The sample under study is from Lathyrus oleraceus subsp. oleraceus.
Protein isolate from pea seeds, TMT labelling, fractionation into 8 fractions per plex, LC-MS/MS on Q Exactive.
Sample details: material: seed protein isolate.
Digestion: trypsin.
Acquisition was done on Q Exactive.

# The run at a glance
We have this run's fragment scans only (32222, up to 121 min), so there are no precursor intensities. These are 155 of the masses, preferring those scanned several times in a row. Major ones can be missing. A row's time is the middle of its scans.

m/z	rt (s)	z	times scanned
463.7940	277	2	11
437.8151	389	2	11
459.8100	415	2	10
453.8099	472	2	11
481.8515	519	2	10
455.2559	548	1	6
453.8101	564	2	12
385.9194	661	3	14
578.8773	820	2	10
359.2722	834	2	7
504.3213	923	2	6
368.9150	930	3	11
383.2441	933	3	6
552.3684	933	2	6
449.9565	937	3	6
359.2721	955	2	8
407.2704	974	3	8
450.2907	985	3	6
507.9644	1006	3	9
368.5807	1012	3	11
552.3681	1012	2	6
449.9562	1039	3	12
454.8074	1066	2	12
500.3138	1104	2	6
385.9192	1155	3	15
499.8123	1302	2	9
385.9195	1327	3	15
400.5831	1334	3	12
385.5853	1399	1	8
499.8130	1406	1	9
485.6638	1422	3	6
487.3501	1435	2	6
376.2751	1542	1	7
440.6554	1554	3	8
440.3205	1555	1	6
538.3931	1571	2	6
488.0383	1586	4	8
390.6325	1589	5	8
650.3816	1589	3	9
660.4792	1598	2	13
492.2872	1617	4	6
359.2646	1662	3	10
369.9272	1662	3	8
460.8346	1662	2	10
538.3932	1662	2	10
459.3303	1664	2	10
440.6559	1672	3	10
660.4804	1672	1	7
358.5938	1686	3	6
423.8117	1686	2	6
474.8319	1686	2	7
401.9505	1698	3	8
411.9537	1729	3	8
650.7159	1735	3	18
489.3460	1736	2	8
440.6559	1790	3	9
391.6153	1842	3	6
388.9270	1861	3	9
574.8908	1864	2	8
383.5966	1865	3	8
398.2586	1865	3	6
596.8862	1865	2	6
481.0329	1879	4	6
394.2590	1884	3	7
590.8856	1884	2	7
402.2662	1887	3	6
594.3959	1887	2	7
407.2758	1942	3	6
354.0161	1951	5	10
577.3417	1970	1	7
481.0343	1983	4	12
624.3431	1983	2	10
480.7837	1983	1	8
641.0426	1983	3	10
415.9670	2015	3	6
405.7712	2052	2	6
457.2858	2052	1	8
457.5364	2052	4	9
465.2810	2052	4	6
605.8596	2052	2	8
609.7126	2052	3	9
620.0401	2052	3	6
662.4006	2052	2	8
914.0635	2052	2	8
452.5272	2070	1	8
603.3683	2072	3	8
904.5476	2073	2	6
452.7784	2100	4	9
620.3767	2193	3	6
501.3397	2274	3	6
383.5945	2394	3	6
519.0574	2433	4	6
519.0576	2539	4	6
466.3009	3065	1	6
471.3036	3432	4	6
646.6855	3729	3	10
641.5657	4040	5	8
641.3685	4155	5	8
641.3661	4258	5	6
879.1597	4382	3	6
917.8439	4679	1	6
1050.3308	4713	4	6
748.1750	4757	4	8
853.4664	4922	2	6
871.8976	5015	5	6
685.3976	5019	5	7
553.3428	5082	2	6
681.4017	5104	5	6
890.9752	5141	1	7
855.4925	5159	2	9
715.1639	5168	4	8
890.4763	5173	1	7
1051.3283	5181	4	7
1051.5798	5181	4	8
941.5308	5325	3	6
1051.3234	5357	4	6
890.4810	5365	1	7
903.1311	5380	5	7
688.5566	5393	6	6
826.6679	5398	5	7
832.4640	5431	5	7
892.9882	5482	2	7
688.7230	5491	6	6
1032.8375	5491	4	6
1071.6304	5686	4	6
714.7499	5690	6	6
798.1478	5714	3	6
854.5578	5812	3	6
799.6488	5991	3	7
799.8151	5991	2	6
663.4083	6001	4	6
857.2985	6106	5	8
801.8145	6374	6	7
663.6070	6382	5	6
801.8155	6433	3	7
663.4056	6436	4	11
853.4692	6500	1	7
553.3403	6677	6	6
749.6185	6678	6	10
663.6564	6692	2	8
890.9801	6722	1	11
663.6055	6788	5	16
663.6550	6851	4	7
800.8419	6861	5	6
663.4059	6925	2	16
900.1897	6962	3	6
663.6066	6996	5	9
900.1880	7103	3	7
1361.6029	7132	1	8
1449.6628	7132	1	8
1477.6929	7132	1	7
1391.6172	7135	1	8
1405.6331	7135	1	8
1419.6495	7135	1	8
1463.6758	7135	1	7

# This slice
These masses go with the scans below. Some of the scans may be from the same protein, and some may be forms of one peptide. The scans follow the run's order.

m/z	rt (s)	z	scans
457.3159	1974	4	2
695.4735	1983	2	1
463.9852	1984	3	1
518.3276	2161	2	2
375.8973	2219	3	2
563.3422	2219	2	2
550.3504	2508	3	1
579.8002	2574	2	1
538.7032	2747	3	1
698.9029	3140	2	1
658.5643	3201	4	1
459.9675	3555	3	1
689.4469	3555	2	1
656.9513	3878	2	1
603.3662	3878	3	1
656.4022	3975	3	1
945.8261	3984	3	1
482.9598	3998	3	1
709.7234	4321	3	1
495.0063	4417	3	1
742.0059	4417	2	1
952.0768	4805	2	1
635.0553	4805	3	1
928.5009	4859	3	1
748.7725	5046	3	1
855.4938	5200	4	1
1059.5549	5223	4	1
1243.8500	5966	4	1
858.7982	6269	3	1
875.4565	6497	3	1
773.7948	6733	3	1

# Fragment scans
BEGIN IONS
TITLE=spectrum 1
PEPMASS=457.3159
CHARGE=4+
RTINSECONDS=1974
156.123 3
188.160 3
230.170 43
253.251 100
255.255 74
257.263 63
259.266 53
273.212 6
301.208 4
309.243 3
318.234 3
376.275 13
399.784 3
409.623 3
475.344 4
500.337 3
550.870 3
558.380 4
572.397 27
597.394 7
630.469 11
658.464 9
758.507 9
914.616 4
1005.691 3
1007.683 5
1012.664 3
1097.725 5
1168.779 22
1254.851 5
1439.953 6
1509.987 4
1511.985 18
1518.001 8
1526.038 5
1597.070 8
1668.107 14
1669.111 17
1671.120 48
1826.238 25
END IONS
Candidate: [+229.1629]-AK[+229.1629]PAAK[+229.1629]PVK[+229.1629], 0.99
Fragment assignments: 230.170 -> intact tag; 273.212 -> a1; 301.208 -> b1; 376.275 -> y1; 475.344 -> y2; 572.397 -> y3; 630.469 -> a2; 658.464 -> b2; 1168.779 -> y7; 1254.851 -> b6; 1526.038 -> y8; 1826.238 -> prec

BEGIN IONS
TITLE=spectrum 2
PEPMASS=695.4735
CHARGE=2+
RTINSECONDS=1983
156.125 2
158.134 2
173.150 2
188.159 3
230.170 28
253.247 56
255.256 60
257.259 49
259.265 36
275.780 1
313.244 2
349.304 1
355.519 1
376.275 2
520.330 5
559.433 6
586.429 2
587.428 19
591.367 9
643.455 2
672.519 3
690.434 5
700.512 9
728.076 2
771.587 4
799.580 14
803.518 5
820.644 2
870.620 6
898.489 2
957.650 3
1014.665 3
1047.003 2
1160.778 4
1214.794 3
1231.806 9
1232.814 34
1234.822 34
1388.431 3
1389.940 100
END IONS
Candidate: [+229.1629]-K[+229.1629]LVASGK[+229.1629], 0.99
Fragment assignments: 230.170 -> intact tag; 376.275 -> y1; 520.330 -> y3; 559.433 -> a1; 587.428 -> b1; 591.367 -> y4; 672.519 -> a2; 690.434 -> y5; 700.512 -> b2; 771.587 -> a3; 799.580 -> b3; 803.518 -> y6; 870.620 -> b4; 957.650 -> b5; 1014.665 -> b6; 1389.940 -> prec

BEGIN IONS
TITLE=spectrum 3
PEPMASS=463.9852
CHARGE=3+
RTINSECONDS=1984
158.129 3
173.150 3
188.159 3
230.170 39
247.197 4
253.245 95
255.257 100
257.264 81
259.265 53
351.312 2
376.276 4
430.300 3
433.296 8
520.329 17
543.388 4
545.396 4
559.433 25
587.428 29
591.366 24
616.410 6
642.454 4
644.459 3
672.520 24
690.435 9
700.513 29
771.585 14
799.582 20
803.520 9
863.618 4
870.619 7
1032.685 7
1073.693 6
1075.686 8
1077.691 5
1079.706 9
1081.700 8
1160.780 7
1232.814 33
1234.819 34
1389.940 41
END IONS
The same neutral mass as scan 2, in a different charge state and at about the same time. Recurring here: scan 2's b2, b3, b4, y1, y3, y4, y5 and y6.
Candidate: [+229.1629]-K[+229.1629]LVASGK[+229.1629], 0.99
Fragment assignments: 230.170 -> intact tag; 376.276 -> y1; 433.296 -> y2; 520.329 -> y3; 559.433 -> a1; 587.428 -> b1; 591.366 -> y4; 672.520 -> a2; 690.435 -> y5; 700.513 -> b2; 771.585 -> a3; 799.582 -> b3; 803.520 -> y6; 870.619 -> b4; 1389.940 -> prec

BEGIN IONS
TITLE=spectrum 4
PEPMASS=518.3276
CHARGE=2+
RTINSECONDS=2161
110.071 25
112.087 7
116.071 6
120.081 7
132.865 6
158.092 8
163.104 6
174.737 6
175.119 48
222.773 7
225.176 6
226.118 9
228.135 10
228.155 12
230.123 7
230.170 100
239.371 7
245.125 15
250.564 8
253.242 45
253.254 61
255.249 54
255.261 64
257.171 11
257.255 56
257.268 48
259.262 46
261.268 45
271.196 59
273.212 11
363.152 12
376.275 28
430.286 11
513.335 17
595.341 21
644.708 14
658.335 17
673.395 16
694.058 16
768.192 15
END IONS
Candidate: no peptide assigned

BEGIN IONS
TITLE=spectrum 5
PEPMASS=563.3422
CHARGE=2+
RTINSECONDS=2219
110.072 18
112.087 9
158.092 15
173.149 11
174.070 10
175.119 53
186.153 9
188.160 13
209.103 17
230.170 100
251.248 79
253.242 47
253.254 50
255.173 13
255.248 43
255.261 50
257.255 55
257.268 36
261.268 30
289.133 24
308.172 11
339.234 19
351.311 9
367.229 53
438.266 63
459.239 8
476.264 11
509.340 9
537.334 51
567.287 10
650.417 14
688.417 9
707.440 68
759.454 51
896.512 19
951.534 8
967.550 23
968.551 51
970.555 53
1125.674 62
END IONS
Candidate: [+229.1629]-HAVLGLMR, 0.85; else [+229.1629]-HAVIGLMR, 0.15
The sequence fits with Ile and with Leu.
Fragment assignments (top candidate): 110.072 -> immonium H; 112.087 -> immonium R-NH3; 158.092 -> y1-NH3; 175.119 -> y1; 230.170 -> intact tag; 289.133 -> y2-NH3; 339.234 -> a1; 367.229 -> b1; 438.266 -> b2; 459.239 -> y4-NH3; 476.264 -> y4; 509.340 -> a3; 537.334 -> b3; 650.417 -> b4; 688.417 -> y6; 707.440 -> b5; 759.454 -> y7; 1125.674 -> prec

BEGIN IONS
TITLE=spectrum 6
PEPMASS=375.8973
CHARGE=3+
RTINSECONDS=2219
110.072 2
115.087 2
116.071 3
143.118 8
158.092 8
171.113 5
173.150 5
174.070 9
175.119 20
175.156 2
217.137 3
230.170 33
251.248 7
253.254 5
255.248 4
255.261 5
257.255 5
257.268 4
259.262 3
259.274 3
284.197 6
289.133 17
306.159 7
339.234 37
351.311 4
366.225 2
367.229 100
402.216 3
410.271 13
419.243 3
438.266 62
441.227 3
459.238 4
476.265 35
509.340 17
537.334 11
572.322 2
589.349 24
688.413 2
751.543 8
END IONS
Same neutral mass as scan 5, at another charge and at about the same time. Shared peaks include that scan's b1, b2, b3, y1, y4 and y6.
Candidate: [+229.1629]-HAVLGLMR, 0.85; else [+229.1629]-HAVIGLMR, 0.15
The sequence fits with Ile and with Leu.
Fragment assignments (top candidate): 110.072 -> immonium H; 143.118 -> internal AV-CO; 158.092 -> y1-NH3; 171.113 -> internal AV; 175.119 -> y1; 230.170 -> intact tag; 284.197 -> internal AVL; 289.133 -> y2-NH3; 306.159 -> y2; 339.234 -> a1; 367.229 -> b1; 402.216 -> y3-NH3; 410.271 -> a2; 419.243 -> y3; 438.266 -> b2; 459.238 -> y4-NH3; 476.265 -> y4; 509.340 -> a3; 537.334 -> b3; 572.322 -> y5-NH3; 589.349 -> y5; 688.413 -> y6

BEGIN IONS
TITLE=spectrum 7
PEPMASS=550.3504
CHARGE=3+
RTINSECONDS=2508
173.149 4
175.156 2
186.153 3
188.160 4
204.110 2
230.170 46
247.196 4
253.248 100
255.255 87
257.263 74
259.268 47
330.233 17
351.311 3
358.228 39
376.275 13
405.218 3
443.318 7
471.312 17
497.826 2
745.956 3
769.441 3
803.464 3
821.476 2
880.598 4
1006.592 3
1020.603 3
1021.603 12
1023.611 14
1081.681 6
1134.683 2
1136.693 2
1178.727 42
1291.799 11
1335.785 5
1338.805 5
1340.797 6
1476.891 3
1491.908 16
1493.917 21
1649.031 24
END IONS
Candidate: [+229.1629]-QLPSNFK[+229.1629]K[+229.1629], 0.99
Fragment assignments: 230.170 -> intact tag; 330.233 -> a1; 358.228 -> b1; 376.275 -> y1; 443.318 -> a2; 471.312 -> b2; 497.826 -> y4^2; 769.441 -> b5; 803.464 -> internal PSNFK[+229.1629]; 880.598 -> y3; 1081.681 -> y5; 1178.727 -> y6; 1649.031 -> prec

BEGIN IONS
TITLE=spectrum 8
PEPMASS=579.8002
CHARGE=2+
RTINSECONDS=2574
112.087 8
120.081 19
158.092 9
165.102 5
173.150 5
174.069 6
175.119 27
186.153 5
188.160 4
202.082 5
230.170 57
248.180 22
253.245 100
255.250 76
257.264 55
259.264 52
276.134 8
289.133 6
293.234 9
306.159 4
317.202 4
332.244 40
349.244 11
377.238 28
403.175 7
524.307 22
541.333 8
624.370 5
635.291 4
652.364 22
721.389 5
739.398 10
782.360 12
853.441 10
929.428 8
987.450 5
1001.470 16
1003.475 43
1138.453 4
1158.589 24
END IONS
Candidate: [+229.1629]-FFQSNMR, 0.99
Fragment assignments: 112.087 -> immonium R-NH3; 120.081 -> immonium F; 158.092 -> y1-NH3; 175.119 -> y1; 230.170 -> intact tag; 289.133 -> y2-NH3; 306.159 -> y2; 349.244 -> a1; 377.238 -> b1; 403.175 -> y3-NH3; 524.307 -> b2; 624.370 -> a3; 635.291 -> y5; 652.364 -> b3; 721.389 -> b4-H2O; 739.398 -> b4; 782.360 -> y6; 853.441 -> b5; 1158.589 -> prec

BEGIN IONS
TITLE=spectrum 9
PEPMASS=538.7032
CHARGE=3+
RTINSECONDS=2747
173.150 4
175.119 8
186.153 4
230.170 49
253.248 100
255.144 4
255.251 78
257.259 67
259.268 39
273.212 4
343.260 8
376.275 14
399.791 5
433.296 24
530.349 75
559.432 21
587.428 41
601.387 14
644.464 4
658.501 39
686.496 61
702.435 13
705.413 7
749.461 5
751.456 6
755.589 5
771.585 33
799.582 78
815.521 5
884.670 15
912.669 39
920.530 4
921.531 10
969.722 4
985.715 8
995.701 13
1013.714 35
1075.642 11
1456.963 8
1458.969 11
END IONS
Candidate: [+229.1629]-K[+229.1629]VLITAPGK[+229.1629], 0.99
Fragment assignments: 230.170 -> intact tag; 376.275 -> y1; 433.296 -> y2; 530.349 -> y3; 559.432 -> a1; 587.428 -> b1; 601.387 -> y4; 658.501 -> a2; 686.496 -> b2; 702.435 -> y5; 771.585 -> a3; 799.582 -> b3; 815.521 -> y6; 884.670 -> a4; 912.669 -> b4; 985.715 -> a5; 995.701 -> b5-H2O; 1013.714 -> b5

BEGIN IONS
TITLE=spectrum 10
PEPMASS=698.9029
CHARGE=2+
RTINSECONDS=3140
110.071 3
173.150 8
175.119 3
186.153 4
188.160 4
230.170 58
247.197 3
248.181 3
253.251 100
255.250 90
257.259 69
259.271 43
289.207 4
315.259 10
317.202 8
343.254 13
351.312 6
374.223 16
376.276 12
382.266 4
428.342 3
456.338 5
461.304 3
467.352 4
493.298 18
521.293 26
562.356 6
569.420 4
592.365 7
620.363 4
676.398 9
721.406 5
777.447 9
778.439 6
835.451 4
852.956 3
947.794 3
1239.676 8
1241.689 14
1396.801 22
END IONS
Candidate: [+229.1629]-SGFVTGGWK[+229.1629], 0.99
Fragment assignments: 230.170 -> intact tag; 289.207 -> a1; 317.202 -> b1; 374.223 -> b2; 376.276 -> y1; 493.298 -> a3; 521.293 -> b3; 562.356 -> y2; 592.365 -> a4; 620.363 -> b4; 676.398 -> y4; 721.406 -> b5; 777.447 -> y5; 835.451 -> b7; 1396.801 -> prec

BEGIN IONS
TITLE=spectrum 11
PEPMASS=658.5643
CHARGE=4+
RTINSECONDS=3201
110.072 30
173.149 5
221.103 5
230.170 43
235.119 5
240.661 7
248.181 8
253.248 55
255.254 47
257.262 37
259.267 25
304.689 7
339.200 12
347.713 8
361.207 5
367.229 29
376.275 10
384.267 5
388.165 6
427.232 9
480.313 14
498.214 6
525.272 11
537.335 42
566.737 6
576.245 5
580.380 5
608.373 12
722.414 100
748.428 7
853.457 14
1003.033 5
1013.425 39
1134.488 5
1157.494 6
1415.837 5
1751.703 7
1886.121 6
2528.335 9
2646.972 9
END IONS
Candidate: [+229.1629]-HLGANMIQQMQHPC[+45.9877]NQC[+45.9877]K[+229.1629], 0.90
Fragment assignments: 110.072 -> immonium H; 230.170 -> intact tag; 235.119 -> internal HP; 240.661 -> b2^2; 304.689 -> b4^2; 367.229 -> b1; 376.275 -> y1; 388.165 -> internal QQM; 427.232 -> b6^2; 480.313 -> b2; 525.272 -> y2; 537.335 -> b3; 580.380 -> a4; 608.373 -> b4; 722.414 -> b5; 853.457 -> b6; 1013.425 -> y6

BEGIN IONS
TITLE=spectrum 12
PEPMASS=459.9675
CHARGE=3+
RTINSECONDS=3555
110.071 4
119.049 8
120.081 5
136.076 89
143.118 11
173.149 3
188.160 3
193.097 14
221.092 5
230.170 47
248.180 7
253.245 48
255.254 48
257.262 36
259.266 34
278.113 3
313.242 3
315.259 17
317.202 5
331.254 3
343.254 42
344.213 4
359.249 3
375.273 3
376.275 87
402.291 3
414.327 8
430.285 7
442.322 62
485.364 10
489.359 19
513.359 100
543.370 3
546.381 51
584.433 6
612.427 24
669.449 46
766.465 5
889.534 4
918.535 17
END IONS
Candidate: [+229.1629]-LVAVGYGIK[+229.1629], 0.99
Fragment assignments: 136.076 -> immonium Y; 193.097 -> internal GY-CO; 221.092 -> internal GY; 230.170 -> intact tag; 278.113 -> internal GYG; 315.259 -> a1; 343.254 -> b1; 359.249 -> y1-NH3; 376.275 -> y1; 414.327 -> a2; 442.322 -> b2; 485.364 -> a3; 489.359 -> y2; 513.359 -> b3; 546.381 -> y3; 584.433 -> a4; 612.427 -> b4; 669.449 -> b5; 766.465 -> y5; 889.534 -> b7

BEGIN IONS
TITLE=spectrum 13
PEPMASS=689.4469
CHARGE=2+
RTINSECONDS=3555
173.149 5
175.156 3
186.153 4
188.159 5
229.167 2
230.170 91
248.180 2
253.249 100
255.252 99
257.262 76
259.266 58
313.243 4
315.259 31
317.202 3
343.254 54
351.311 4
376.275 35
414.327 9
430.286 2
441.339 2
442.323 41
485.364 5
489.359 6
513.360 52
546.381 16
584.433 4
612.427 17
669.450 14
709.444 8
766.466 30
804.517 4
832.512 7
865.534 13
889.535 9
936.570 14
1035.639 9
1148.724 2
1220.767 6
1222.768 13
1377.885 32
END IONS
The same neutral mass as scan 12, in a different charge state and at about the same time. Shared peaks include that scan's b3, b4, b5, b7, y1, y2, y3 and y5.
Candidate: [+229.1629]-LVAVGYGIK[+229.1629], 0.99
Fragment assignments: 230.170 -> intact tag; 315.259 -> a1; 343.254 -> b1; 376.275 -> y1; 414.327 -> a2; 442.323 -> b2; 485.364 -> a3; 489.359 -> y2; 513.360 -> b3; 546.381 -> y3; 584.433 -> a4; 612.427 -> b4; 669.450 -> b5; 709.444 -> y4; 766.466 -> y5; 804.517 -> a6; 832.512 -> b6; 865.534 -> y6; 889.535 -> b7; 936.570 -> y7; 1035.639 -> y8; 1377.885 -> prec

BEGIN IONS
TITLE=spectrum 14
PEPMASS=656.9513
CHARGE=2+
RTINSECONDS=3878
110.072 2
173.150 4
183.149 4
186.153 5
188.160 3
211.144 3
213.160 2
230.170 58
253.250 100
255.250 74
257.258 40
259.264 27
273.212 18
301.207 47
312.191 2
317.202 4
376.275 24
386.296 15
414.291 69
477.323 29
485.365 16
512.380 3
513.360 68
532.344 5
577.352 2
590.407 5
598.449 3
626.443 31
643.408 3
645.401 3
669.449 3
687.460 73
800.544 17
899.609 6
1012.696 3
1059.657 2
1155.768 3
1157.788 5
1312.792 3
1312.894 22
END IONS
Candidate: [+229.1629]-ALVLPTLK[+229.1629], 0.98
Fragment assignments: 183.149 -> internal LP-CO; 211.144 -> internal LP; 213.160 -> internal LV; 230.170 -> intact tag; 273.212 -> a1; 301.207 -> b1; 312.191 -> internal LPT; 376.275 -> y1; 386.296 -> a2; 414.291 -> b2; 485.365 -> a3; 513.360 -> b3; 590.407 -> y3; 598.449 -> a4; 626.443 -> b4; 669.449 -> y4-H2O; 687.460 -> y4; 800.544 -> y5; 899.609 -> y6; 1012.696 -> y7; 1312.894 -> prec

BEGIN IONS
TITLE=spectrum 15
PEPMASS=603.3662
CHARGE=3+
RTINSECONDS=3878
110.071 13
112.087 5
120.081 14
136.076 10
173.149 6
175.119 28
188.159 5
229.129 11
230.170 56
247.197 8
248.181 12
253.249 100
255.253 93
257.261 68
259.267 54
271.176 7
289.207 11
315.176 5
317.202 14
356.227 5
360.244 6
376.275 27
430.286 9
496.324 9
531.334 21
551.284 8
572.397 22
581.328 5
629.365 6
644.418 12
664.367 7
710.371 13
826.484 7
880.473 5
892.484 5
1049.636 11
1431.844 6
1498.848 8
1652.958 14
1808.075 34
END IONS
Candidate: [+229.1629]-FGFELGSLRPVK[+229.1629], 0.90
Fragment assignments: 112.087 -> immonium R-NH3; 120.081 -> immonium F; 230.170 -> intact tag; 376.275 -> y1; 572.397 -> y3; 581.328 -> b3; 710.371 -> b4; 880.473 -> b6; 1431.844 -> y11; 1808.075 -> prec

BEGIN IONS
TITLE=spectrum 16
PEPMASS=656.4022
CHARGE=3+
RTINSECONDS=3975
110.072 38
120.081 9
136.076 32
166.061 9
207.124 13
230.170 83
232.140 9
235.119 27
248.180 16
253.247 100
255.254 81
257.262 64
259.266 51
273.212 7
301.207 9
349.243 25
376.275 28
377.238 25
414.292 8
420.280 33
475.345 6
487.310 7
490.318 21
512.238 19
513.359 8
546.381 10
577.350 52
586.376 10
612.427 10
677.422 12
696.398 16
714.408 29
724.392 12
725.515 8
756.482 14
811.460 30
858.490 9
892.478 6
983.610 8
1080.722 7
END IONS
Candidate: [+229.1629]-SLGVIGLGGLGHMAVK[+229.1629], 0.90
Fragment assignments: 110.072 -> immonium H; 230.170 -> intact tag; 376.275 -> y1; 475.345 -> y2; 487.310 -> b3; 546.381 -> y3; 586.376 -> b4; 677.422 -> y4; 756.482 -> b6; 983.610 -> b9

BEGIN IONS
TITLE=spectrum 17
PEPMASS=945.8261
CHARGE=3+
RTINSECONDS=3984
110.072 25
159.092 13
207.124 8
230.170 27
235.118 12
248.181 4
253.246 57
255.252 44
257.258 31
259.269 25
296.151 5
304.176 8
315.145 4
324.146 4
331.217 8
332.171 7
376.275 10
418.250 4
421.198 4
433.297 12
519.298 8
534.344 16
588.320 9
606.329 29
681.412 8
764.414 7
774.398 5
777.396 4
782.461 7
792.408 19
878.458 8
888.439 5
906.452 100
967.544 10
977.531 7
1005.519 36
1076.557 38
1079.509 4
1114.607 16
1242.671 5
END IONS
Candidate: [+229.1629]-TSTSWNVAPPHWQFGQTFTGK[+229.1629], 0.99
Fragment assignments: 110.072 -> immonium H; 159.092 -> immonium W; 207.124 -> internal PH-CO; 230.170 -> intact tag; 235.118 -> internal PH; 296.151 -> internal HW-CO; 315.145 -> internal WQ; 324.146 -> internal HW; 331.217 -> b1; 332.171 -> internal PPH; 376.275 -> y1; 418.250 -> b2; 421.198 -> internal PHW; 433.297 -> y2; 519.298 -> b3; 534.344 -> y3; 588.320 -> b4-H2O; 606.329 -> b4; 681.412 -> y4; 764.414 -> a5; 774.398 -> b5-H2O; 782.461 -> y5; 792.408 -> b5; 878.458 -> a6; 888.439 -> b6-H2O; 906.452 -> b6; 967.544 -> y7; 977.531 -> a7; 1005.519 -> b7; 1076.557 -> b8; 1114.607 -> y8; 1242.671 -> y9

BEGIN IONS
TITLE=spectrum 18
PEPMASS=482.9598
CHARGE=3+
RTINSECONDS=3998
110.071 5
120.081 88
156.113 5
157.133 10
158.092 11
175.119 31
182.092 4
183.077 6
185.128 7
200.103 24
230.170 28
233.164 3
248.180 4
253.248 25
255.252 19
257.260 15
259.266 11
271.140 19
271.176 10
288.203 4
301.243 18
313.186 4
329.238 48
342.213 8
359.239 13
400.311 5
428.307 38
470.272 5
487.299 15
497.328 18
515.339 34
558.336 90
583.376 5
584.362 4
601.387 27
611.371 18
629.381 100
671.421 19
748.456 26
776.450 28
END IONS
Candidate: [+229.1629]-VVSNFIAQAIR, 0.70; else [+229.1629]-VVSNFIAQALR, 0.30
The sequence fits with Ile and with Leu.
Fragment assignments (top candidate): 120.081 -> immonium F; 157.133 -> internal IA-CO; 158.092 -> y1-NH3; 175.119 -> y1; 185.128 -> internal IA; 200.103 -> internal AQ; 230.170 -> intact tag; 271.140 -> internal AQA; 271.176 -> y2-NH3; 288.203 -> y2; 301.243 -> a1; 313.186 -> internal IAQ; 329.238 -> b1; 342.213 -> y3-NH3; 359.239 -> y3; 400.311 -> a2; 428.307 -> b2; 470.272 -> y4-NH3; 487.299 -> y4; 497.328 -> b3-H2O; 515.339 -> b3; 558.336 -> y5; 601.387 -> a4; 611.371 -> b4-H2O; 629.381 -> b4; 671.421 -> y6; 748.456 -> a5; 776.450 -> b5

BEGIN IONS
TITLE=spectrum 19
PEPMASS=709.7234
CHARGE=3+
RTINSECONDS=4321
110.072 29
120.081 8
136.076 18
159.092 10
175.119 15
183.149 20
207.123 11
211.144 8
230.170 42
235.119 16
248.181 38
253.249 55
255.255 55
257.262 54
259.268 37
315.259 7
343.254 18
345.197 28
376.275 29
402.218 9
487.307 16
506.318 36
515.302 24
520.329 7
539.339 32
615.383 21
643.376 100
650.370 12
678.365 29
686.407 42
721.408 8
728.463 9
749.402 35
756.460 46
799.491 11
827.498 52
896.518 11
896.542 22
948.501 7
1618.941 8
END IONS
Candidate: [+229.1629]-IYHLAC[+45.9877]PASPIFYK[+229.1629], 0.90
Fragment assignments: 110.072 -> immonium H; 120.081 -> immonium F; 136.076 -> immonium Y; 183.149 -> internal PI-CO; 211.144 -> internal PI; 230.170 -> intact tag; 315.259 -> a1; 343.254 -> b1; 376.275 -> y1; 506.318 -> b2; 539.339 -> y2; 615.383 -> a3; 643.376 -> b3; 686.407 -> y3; 728.463 -> a4; 756.460 -> b4; 799.491 -> y4; 827.498 -> b5; 896.542 -> y5

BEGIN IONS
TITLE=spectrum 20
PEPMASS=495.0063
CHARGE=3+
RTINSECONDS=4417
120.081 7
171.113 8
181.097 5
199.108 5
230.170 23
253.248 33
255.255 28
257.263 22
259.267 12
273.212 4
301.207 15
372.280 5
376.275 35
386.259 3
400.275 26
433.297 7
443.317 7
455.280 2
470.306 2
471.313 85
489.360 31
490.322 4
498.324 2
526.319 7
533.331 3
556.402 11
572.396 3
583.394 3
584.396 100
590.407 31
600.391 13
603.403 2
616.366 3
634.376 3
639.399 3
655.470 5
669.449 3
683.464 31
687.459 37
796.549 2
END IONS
Compared with scan 14, this peptide measures about 170.11 Da heavier. The peaks in common include that scan's b1, y1, y3 and y4. Shifted by that mass: scan 14's b2 to 584.396 (b4 here), b3 to 683.464 (b5 here), b4 to 796.549 (b6 here).
Candidate: [+229.1629]-AVALVLPTLK[+229.1629], 0.99
Fragment assignments: 171.113 -> internal VA; 181.097 -> internal PT-H2O; 199.108 -> internal PT; 230.170 -> intact tag; 273.212 -> a1; 301.207 -> b1; 372.280 -> a2; 376.275 -> y1; 400.275 -> b2; 443.317 -> a3; 471.313 -> b3; 489.360 -> y2; 556.402 -> a4; 572.396 -> y3-H2O; 583.394 -> y9-NH3^2; 584.396 -> b4; 590.407 -> y3; 655.470 -> a5; 669.449 -> y4-H2O; 683.464 -> b5; 687.459 -> y4; 796.549 -> b6

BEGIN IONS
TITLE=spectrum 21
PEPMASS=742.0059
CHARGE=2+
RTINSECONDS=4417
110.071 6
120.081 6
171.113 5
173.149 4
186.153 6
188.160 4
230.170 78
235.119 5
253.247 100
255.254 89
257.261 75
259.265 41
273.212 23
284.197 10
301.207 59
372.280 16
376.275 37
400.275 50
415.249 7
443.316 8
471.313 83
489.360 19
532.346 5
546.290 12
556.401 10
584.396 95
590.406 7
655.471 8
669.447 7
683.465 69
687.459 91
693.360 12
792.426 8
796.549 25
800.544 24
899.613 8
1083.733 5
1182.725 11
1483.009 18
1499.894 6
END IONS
Same neutral mass as scan 20, in a different charge state and at about the same time. Shared peaks include that scan's b3, b4, b5, b6, y1, y2, y3 and y4.
Candidate: [+229.1629]-AVALVLPTLK[+229.1629], 0.99
Fragment assignments: 171.113 -> internal VA; 230.170 -> intact tag; 273.212 -> a1; 284.197 -> internal VAL; 301.207 -> b1; 372.280 -> a2; 376.275 -> y1; 400.275 -> b2; 443.316 -> a3; 471.313 -> b3; 489.360 -> y2; 556.401 -> a4; 584.396 -> b4; 590.406 -> y3; 655.471 -> a5; 669.447 -> y4-H2O; 683.465 -> b5; 687.459 -> y4; 796.549 -> b6; 800.544 -> y5; 899.613 -> y6; 1083.733 -> y8; 1483.009 -> prec

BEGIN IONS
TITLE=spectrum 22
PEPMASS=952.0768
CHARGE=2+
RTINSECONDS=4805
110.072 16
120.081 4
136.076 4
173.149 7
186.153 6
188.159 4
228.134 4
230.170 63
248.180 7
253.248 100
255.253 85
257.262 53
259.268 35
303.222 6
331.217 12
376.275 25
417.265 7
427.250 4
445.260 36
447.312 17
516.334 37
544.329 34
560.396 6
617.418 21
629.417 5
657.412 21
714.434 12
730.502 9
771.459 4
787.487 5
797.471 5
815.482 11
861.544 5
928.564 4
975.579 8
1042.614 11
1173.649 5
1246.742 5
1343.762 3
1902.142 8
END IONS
Candidate: [+229.1629]-TNVIGTLNMLGLAK[+229.1629], 0.99
Fragment assignments: 228.134 -> internal LN; 230.170 -> intact tag; 303.222 -> a1; 331.217 -> b1; 376.275 -> y1; 417.265 -> a2; 427.250 -> b2-H2O; 445.260 -> b2; 447.312 -> y2; 516.334 -> a3; 544.329 -> b3; 560.396 -> y3; 617.418 -> y4; 629.417 -> a4; 657.412 -> b4; 714.434 -> b5; 730.502 -> y5; 787.487 -> a6; 797.471 -> b6-H2O; 815.482 -> b6; 861.544 -> y6; 928.564 -> b7; 975.579 -> y7; 1042.614 -> b8; 1173.649 -> b9; 1246.742 -> y10; 1343.762 -> b11

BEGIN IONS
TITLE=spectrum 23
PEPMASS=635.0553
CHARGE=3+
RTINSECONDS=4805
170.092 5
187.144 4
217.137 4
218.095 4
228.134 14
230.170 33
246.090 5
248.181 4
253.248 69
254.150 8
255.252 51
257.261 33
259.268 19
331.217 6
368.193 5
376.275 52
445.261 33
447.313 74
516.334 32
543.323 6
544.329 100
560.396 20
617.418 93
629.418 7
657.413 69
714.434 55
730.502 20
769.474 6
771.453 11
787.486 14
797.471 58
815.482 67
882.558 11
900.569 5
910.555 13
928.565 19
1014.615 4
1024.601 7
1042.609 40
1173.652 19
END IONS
The same neutral mass as scan 22, in a different charge state and at about the same time. Recurring here: scan 22's b7, b8, b9, y1, y2, y3, y4 and y5.
Candidate: [+229.1629]-TNVIGTLNMLGLAK[+229.1629], 0.99
Fragment assignments: 218.095 -> internal NM-CO; 228.134 -> internal LN; 230.170 -> intact tag; 246.090 -> internal NM; 331.217 -> b1; 376.275 -> y1; 445.261 -> b2; 447.313 -> y2; 516.334 -> a3; 544.329 -> b3; 560.396 -> y3; 617.418 -> y4; 629.418 -> a4; 657.413 -> b4; 714.434 -> b5; 730.502 -> y5; 787.486 -> a6; 797.471 -> b6-H2O; 815.482 -> b6; 900.569 -> a7; 910.555 -> b7-H2O; 928.565 -> b7; 1014.615 -> a8; 1024.601 -> b8-H2O; 1042.609 -> b8; 1173.652 -> b9

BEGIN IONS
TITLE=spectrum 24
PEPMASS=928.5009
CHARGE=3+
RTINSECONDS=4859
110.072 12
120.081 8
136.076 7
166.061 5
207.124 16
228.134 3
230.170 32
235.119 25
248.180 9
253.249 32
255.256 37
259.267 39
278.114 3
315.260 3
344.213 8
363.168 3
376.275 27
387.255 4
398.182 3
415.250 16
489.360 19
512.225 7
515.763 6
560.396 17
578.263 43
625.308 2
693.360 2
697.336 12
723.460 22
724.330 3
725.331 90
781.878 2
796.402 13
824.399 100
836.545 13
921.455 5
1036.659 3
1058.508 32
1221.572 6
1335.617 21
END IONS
Candidate: no peptide assigned

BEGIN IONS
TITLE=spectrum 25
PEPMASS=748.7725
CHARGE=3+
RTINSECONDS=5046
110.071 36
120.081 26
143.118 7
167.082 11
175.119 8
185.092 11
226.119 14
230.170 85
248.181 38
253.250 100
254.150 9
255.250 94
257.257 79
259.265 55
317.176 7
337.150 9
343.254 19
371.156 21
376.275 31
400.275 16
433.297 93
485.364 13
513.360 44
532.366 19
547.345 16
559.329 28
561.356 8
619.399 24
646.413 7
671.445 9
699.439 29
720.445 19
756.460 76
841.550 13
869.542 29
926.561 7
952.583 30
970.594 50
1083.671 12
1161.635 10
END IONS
Candidate: [+229.1629]-IGLWGITLPSADATSVGK[+229.1629], 0.99
Fragment assignments: 167.082 -> internal PS-H2O; 185.092 -> internal PS; 230.170 -> intact tag; 343.254 -> b1; 371.156 -> internal PSAD; 376.275 -> y1; 400.275 -> b2; 433.297 -> y2; 485.364 -> a3; 513.360 -> b3; 532.366 -> y3; 619.399 -> y4; 671.445 -> a4; 699.439 -> b4; 720.445 -> y5; 756.460 -> b5; 841.550 -> a6; 869.542 -> b6; 952.583 -> b7-H2O; 970.594 -> b7; 1083.671 -> b8; 1161.635 -> y10

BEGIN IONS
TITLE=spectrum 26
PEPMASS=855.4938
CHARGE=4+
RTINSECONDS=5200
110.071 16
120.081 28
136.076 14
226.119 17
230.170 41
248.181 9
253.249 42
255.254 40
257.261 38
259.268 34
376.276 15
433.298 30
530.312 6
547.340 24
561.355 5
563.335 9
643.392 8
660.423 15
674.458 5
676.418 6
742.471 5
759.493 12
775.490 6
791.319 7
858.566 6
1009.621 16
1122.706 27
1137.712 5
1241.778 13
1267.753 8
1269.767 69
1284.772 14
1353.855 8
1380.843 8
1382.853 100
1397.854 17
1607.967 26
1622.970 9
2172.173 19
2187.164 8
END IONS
Candidate: not identified

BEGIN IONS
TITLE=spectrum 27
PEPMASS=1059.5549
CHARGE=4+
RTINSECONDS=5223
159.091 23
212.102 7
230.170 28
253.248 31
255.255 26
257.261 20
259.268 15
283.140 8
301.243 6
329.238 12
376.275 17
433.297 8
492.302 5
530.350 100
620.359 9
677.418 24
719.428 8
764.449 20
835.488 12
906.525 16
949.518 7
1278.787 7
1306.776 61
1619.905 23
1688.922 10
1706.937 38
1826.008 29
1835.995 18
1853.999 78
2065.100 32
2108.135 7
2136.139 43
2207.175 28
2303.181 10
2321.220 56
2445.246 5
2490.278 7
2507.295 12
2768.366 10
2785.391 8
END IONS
Candidate: [+229.1629]-VYGAVTEK[+229.1629]PSESFPNAANWYDAVSSSLAASFPGK[+229.1629], 0.99
Fragment assignments: 159.091 -> immonium W; 212.102 -> internal PN; 230.170 -> intact tag; 283.140 -> internal PNA; 301.243 -> a1; 329.238 -> b1; 376.275 -> y1; 433.297 -> y2; 492.302 -> b2; 530.350 -> y3; 620.359 -> b4; 677.418 -> y4; 719.428 -> b5; 764.449 -> y5; 835.488 -> y6; 906.525 -> y7; 949.518 -> b7; 1278.787 -> a8; 1306.776 -> b8; 1619.905 -> b11; 1688.922 -> b12-H2O; 1706.937 -> b12; 1826.008 -> a13; 1835.995 -> b13-H2O; 1853.999 -> b13; 2065.100 -> b15; 2108.135 -> a16; 2136.139 -> b16; 2207.175 -> b17; 2321.220 -> b18; 2490.278 -> b19-NH3; 2507.295 -> b19; 2768.366 -> b21-NH3; 2785.391 -> b21

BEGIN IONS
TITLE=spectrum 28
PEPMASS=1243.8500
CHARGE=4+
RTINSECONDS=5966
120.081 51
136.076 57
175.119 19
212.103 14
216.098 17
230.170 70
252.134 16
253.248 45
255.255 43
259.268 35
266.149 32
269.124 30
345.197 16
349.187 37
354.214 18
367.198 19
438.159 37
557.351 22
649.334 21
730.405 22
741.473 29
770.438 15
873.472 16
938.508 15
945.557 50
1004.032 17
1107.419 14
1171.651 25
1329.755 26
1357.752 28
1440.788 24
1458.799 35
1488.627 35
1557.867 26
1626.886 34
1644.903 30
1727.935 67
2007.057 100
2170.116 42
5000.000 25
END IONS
Candidate: [+229.1629]-DGWK[+229.1629]PESVTVSTFNYPPATFYYNTFIPN[+0.9840]GIWYGFDNC[+45.9877]R, 0.60; else [+229.1629]-DGWK[+229.1629]PESVTVSTFNYPPATFYYNTFIPNGIWYGFDNC[+45.9877]R via the M+1 peak, 0.25; else another sequence or form, 0.15
A deamidated peptide is hard to tell from a heavier isotope of the unmodified one.
Fragment assignments (top candidate): 120.081 -> immonium F; 136.076 -> immonium Y; 175.119 -> y1; 216.098 -> internal NT; 230.170 -> intact tag; 266.149 -> internal PPA; 345.197 -> b1; 367.198 -> internal PPAT; 438.159 -> y3; 770.438 -> b10-H2O^2; 873.472 -> b12^2; 945.557 -> b4; 1004.032 -> b14^2; 1171.651 -> b6; 1329.755 -> a8; 1357.752 -> b8; 1440.788 -> b9-H2O; 1458.799 -> b9; 1557.867 -> b10; 1626.886 -> b11-H2O; 1644.903 -> b11; 1727.935 -> b12-H2O; 2007.057 -> b14; 2170.116 -> b15

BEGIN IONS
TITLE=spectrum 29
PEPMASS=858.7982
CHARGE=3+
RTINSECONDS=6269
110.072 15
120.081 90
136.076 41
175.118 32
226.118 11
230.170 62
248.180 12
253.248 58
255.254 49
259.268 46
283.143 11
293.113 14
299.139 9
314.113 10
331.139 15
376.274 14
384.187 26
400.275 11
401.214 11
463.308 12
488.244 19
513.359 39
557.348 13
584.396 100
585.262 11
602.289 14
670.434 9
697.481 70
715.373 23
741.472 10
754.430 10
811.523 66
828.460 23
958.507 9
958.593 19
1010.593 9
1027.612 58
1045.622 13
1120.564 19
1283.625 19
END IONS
Candidate: [+229.1629]-LGLALNFSVFYYEILNSPER, 0.99
Fragment assignments: 120.081 -> immonium F; 136.076 -> immonium Y; 175.118 -> y1; 230.170 -> intact tag; 293.113 -> internal YE; 384.187 -> y3-NH3; 400.275 -> b2; 401.214 -> y3; 488.244 -> y4; 513.359 -> b3; 584.396 -> b4; 585.262 -> y5-NH3; 602.289 -> y5; 697.481 -> b5; 715.373 -> y6; 811.523 -> b6; 828.460 -> y7; 958.593 -> b7; 1027.612 -> b8-H2O; 1045.622 -> b8; 1120.564 -> y9; 1283.625 -> y10
Probably mixed in: [+229.1629]-VLDLAIPVNK[+229.1629]PGQLQSFLLSGTQNQPSLLSGFSK[+229.1629] [z=5] - 376.274 -> y1; 463.308 -> y2; 557.348 -> b3; 670.434 -> b4; 741.472 -> b5; 754.430 -> y5

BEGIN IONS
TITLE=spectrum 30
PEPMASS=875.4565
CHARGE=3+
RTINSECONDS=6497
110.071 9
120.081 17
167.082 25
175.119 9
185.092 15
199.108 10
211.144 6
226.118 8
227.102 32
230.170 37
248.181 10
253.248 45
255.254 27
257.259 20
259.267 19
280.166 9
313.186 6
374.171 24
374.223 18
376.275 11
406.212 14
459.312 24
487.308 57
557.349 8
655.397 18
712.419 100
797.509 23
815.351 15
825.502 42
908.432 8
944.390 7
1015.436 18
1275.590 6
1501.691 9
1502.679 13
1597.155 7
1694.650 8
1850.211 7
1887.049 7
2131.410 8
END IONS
Candidate: [+229.1629]-SGLPAGIPSLPEFLAEYC[+45.9877]SLAGR via the M+1 peak, 0.90
Fragment assignments: 120.081 -> immonium F; 167.082 -> internal PS-H2O; 175.119 -> y1; 185.092 -> internal PS; 199.108 -> internal PE-CO; 211.144 -> internal LP; 226.118 -> internal PAG; 227.102 -> internal PE; 230.170 -> intact tag; 374.171 -> internal PEF; 374.223 -> b2; 459.312 -> a3; 487.308 -> b3; 655.397 -> b5; 712.419 -> b6; 797.509 -> a7; 815.351 -> y7; 825.502 -> b7; 944.390 -> y8; 1015.436 -> y9; 1275.590 -> y11; 1501.691 -> y13

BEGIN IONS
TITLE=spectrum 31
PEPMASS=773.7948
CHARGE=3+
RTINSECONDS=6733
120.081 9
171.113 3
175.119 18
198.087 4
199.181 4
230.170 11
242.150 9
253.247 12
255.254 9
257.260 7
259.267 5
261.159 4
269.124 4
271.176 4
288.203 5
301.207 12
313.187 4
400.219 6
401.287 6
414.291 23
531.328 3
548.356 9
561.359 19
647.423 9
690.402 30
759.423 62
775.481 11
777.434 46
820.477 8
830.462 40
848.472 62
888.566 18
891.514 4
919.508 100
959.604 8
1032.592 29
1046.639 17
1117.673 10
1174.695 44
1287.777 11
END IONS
Candidate: [+229.1629]-AIFESAALIGASALQVFLLR, 0.99
Fragment assignments: 120.081 -> immonium F; 171.113 -> internal IG; 175.119 -> y1; 230.170 -> intact tag; 242.150 -> internal LQ; 261.159 -> internal IF; 271.176 -> y2-NH3; 288.203 -> y2; 301.207 -> b1; 313.187 -> internal ALQ; 400.219 -> internal SALQ; 401.287 -> y3; 414.291 -> b2; 531.328 -> y4-NH3; 548.356 -> y4; 561.359 -> b3; 647.423 -> y5; 690.402 -> b4; 759.423 -> b5-H2O; 775.481 -> y6; 777.434 -> b5; 820.477 -> a6; 830.462 -> b6-H2O; 848.472 -> b6; 888.566 -> y7; 891.514 -> a7; 919.508 -> b7; 959.604 -> y8; 1032.592 -> b8; 1046.639 -> y9; 1117.673 -> y10; 1174.695 -> y11; 1287.777 -> y12

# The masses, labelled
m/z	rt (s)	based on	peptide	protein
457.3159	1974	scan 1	[+229.1629]-AK[+229.1629]PAAK[+229.1629]PVK[+229.1629]	H15 domain-containing protein (A0A9D5AW65)
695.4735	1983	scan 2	[+229.1629]-K[+229.1629]LVASGK[+229.1629]	H15 domain-containing protein (A0A9D5AW65)
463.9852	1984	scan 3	[+229.1629]-K[+229.1629]LVASGK[+229.1629]	H15 domain-containing protein (A0A9D5AW65)
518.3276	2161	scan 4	not assigned	-
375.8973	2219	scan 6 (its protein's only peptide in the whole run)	[+229.1629]-HAVLGLMR	Short-chain alcohol dehydrogenase (A0A9D5GWD5) (rests on one peptide)
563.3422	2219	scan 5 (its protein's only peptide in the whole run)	[+229.1629]-HAVLGLMR	Short-chain alcohol dehydrogenase (A0A9D5GWD5) (rests on one peptide)
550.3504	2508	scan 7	[+229.1629]-QLPSNFK[+229.1629]K[+229.1629]	H15 domain-containing protein (A0A9D5AW65)
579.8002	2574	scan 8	[+229.1629]-FFQSNMR	UDP-glucuronate decarboxylase (A0A9D4X711)
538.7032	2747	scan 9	[+229.1629]-K[+229.1629]VLITAPGK[+229.1629]	GAPA
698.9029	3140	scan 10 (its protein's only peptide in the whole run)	[+229.1629]-SGFVTGGWK[+229.1629]	protein-serine/threonine phosphatase (A0A9D4WQ20) (rests on one peptide)
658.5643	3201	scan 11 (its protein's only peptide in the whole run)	[+229.1629]-HLGANMIQQMQHPC[+45.9877]NQC[+45.9877]K[+229.1629]	Uncharacterized protein (A0A9D4X372) (rests on one peptide)
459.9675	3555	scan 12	[+229.1629]-LVAVGYGIK[+229.1629]	Translation elongation factor EF1B beta/delta subunit guanine nucleotide exchange domain-containing protein (A0A9D4Y628)
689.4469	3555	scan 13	[+229.1629]-LVAVGYGIK[+229.1629]	Translation elongation factor EF1B beta/delta subunit guanine nucleotide exchange domain-containing protein (A0A9D4Y628)
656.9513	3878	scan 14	[+229.1629]-ALVLPTLK[+229.1629]	GAPA
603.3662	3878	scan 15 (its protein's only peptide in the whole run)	[+229.1629]-FGFELGSLRPVK[+229.1629]	Glutamate--cysteine ligase (A0A9D4VHD1) (rests on one peptide)
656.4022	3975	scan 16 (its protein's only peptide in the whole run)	[+229.1629]-SLGVIGLGGLGHMAVK[+229.1629]	Cinnamoyl-Coa reductase (A0A9D5H0U9) (rests on one peptide)
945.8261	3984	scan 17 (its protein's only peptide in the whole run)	[+229.1629]-TSTSWNVAPPHWQFGQTFTGK[+229.1629]	orf (rests on one peptide)
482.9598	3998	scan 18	[+229.1629]-VVSNFIAQAIR (I or L uncertain)	UDP-glucuronate decarboxylase (A0A9D4X711)
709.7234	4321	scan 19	[+229.1629]-IYHLAC[+45.9877]PASPIFYK[+229.1629]	UDP-glucuronate decarboxylase (A0A9D4X711)
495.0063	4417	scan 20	[+229.1629]-AVALVLPTLK[+229.1629]	GAPA
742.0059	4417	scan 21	[+229.1629]-AVALVLPTLK[+229.1629]	GAPA
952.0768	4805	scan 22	[+229.1629]-TNVIGTLNMLGLAK[+229.1629]	UDP-glucuronate decarboxylase (A0A9D4X711)
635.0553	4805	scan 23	[+229.1629]-TNVIGTLNMLGLAK[+229.1629]	UDP-glucuronate decarboxylase (A0A9D4X711)
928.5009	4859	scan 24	not assigned	-
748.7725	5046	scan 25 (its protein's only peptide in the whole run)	[+229.1629]-IGLWGITLPSADATSVGK[+229.1629]	Saccharopine dehydrogenase NADP binding domain-containing protein (A0A9D5BFY4) (rests on one peptide)
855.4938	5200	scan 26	not assigned	-
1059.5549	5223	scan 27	[+229.1629]-VYGAVTEK[+229.1629]PSESFPNAANWYDAVSSSLAASFPGK[+229.1629]	Translation elongation factor EF1B beta/delta subunit guanine nucleotide exchange domain-containing protein (A0A9D4Y628)
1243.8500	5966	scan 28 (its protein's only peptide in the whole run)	[+229.1629]-DGWK[+229.1629]PESVTVSTFNYPPATFYYNTFIPN[+0.9840]GIWYGFDNC[+45.9877]R (uncertain)	Uncharacterized protein (A0A9D5ANV8) (rests on one peptide)
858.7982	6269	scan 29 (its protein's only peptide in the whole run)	[+229.1629]-LGLALNFSVFYYEILNSPER	14-3-3 domain-containing protein (A0A9D4X6D3) (rests on one peptide)
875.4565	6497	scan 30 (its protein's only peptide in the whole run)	[+229.1629]-SGLPAGIPSLPEFLAEYC[+45.9877]SLAGR via the M+1 peak	Acyl-CoA dehydrogenase ibr3 (A0A9D5BMW5) (rests on one peptide)
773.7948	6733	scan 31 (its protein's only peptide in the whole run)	[+229.1629]-AIFESAALIGASALQVFLLR	GOLD domain-containing protein (A0A9D4Y8P1) (rests on one peptide)

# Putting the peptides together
- Scans 1, 2, 3 and 7: 3 peptides of H15 domain-containing protein (KIW84_032098, A0A9D5AW65). These scans cover residues 93-100, 108-114 and 193-201 of its 298 residues.
- Scans 8, 18, 19, 22 and 23: 4 peptides of UDP-glucuronate decarboxylase (KIW84_057832, A0A9D4X711). These scans cover residues 28-34, 101-114, 123-136 and 218-228 of its 346 residues.
- Scans 9, 14, 20 and 21: 3 peptides of Glyceraldehyde-3-phosphate dehydrogenase A, chloroplastic (GAPA, P12858). These scans cover residues 187-195 and 285-294 of its 405 residues.
- Scans 12, 13 and 27: 2 peptides of Translation elongation factor EF1B beta/delta subunit guanine nucleotide exchange domain-containing protein (KIW84_020638, A0A9D4Y628). These scans cover residues 39-72 and 173-181 of its 224 residues.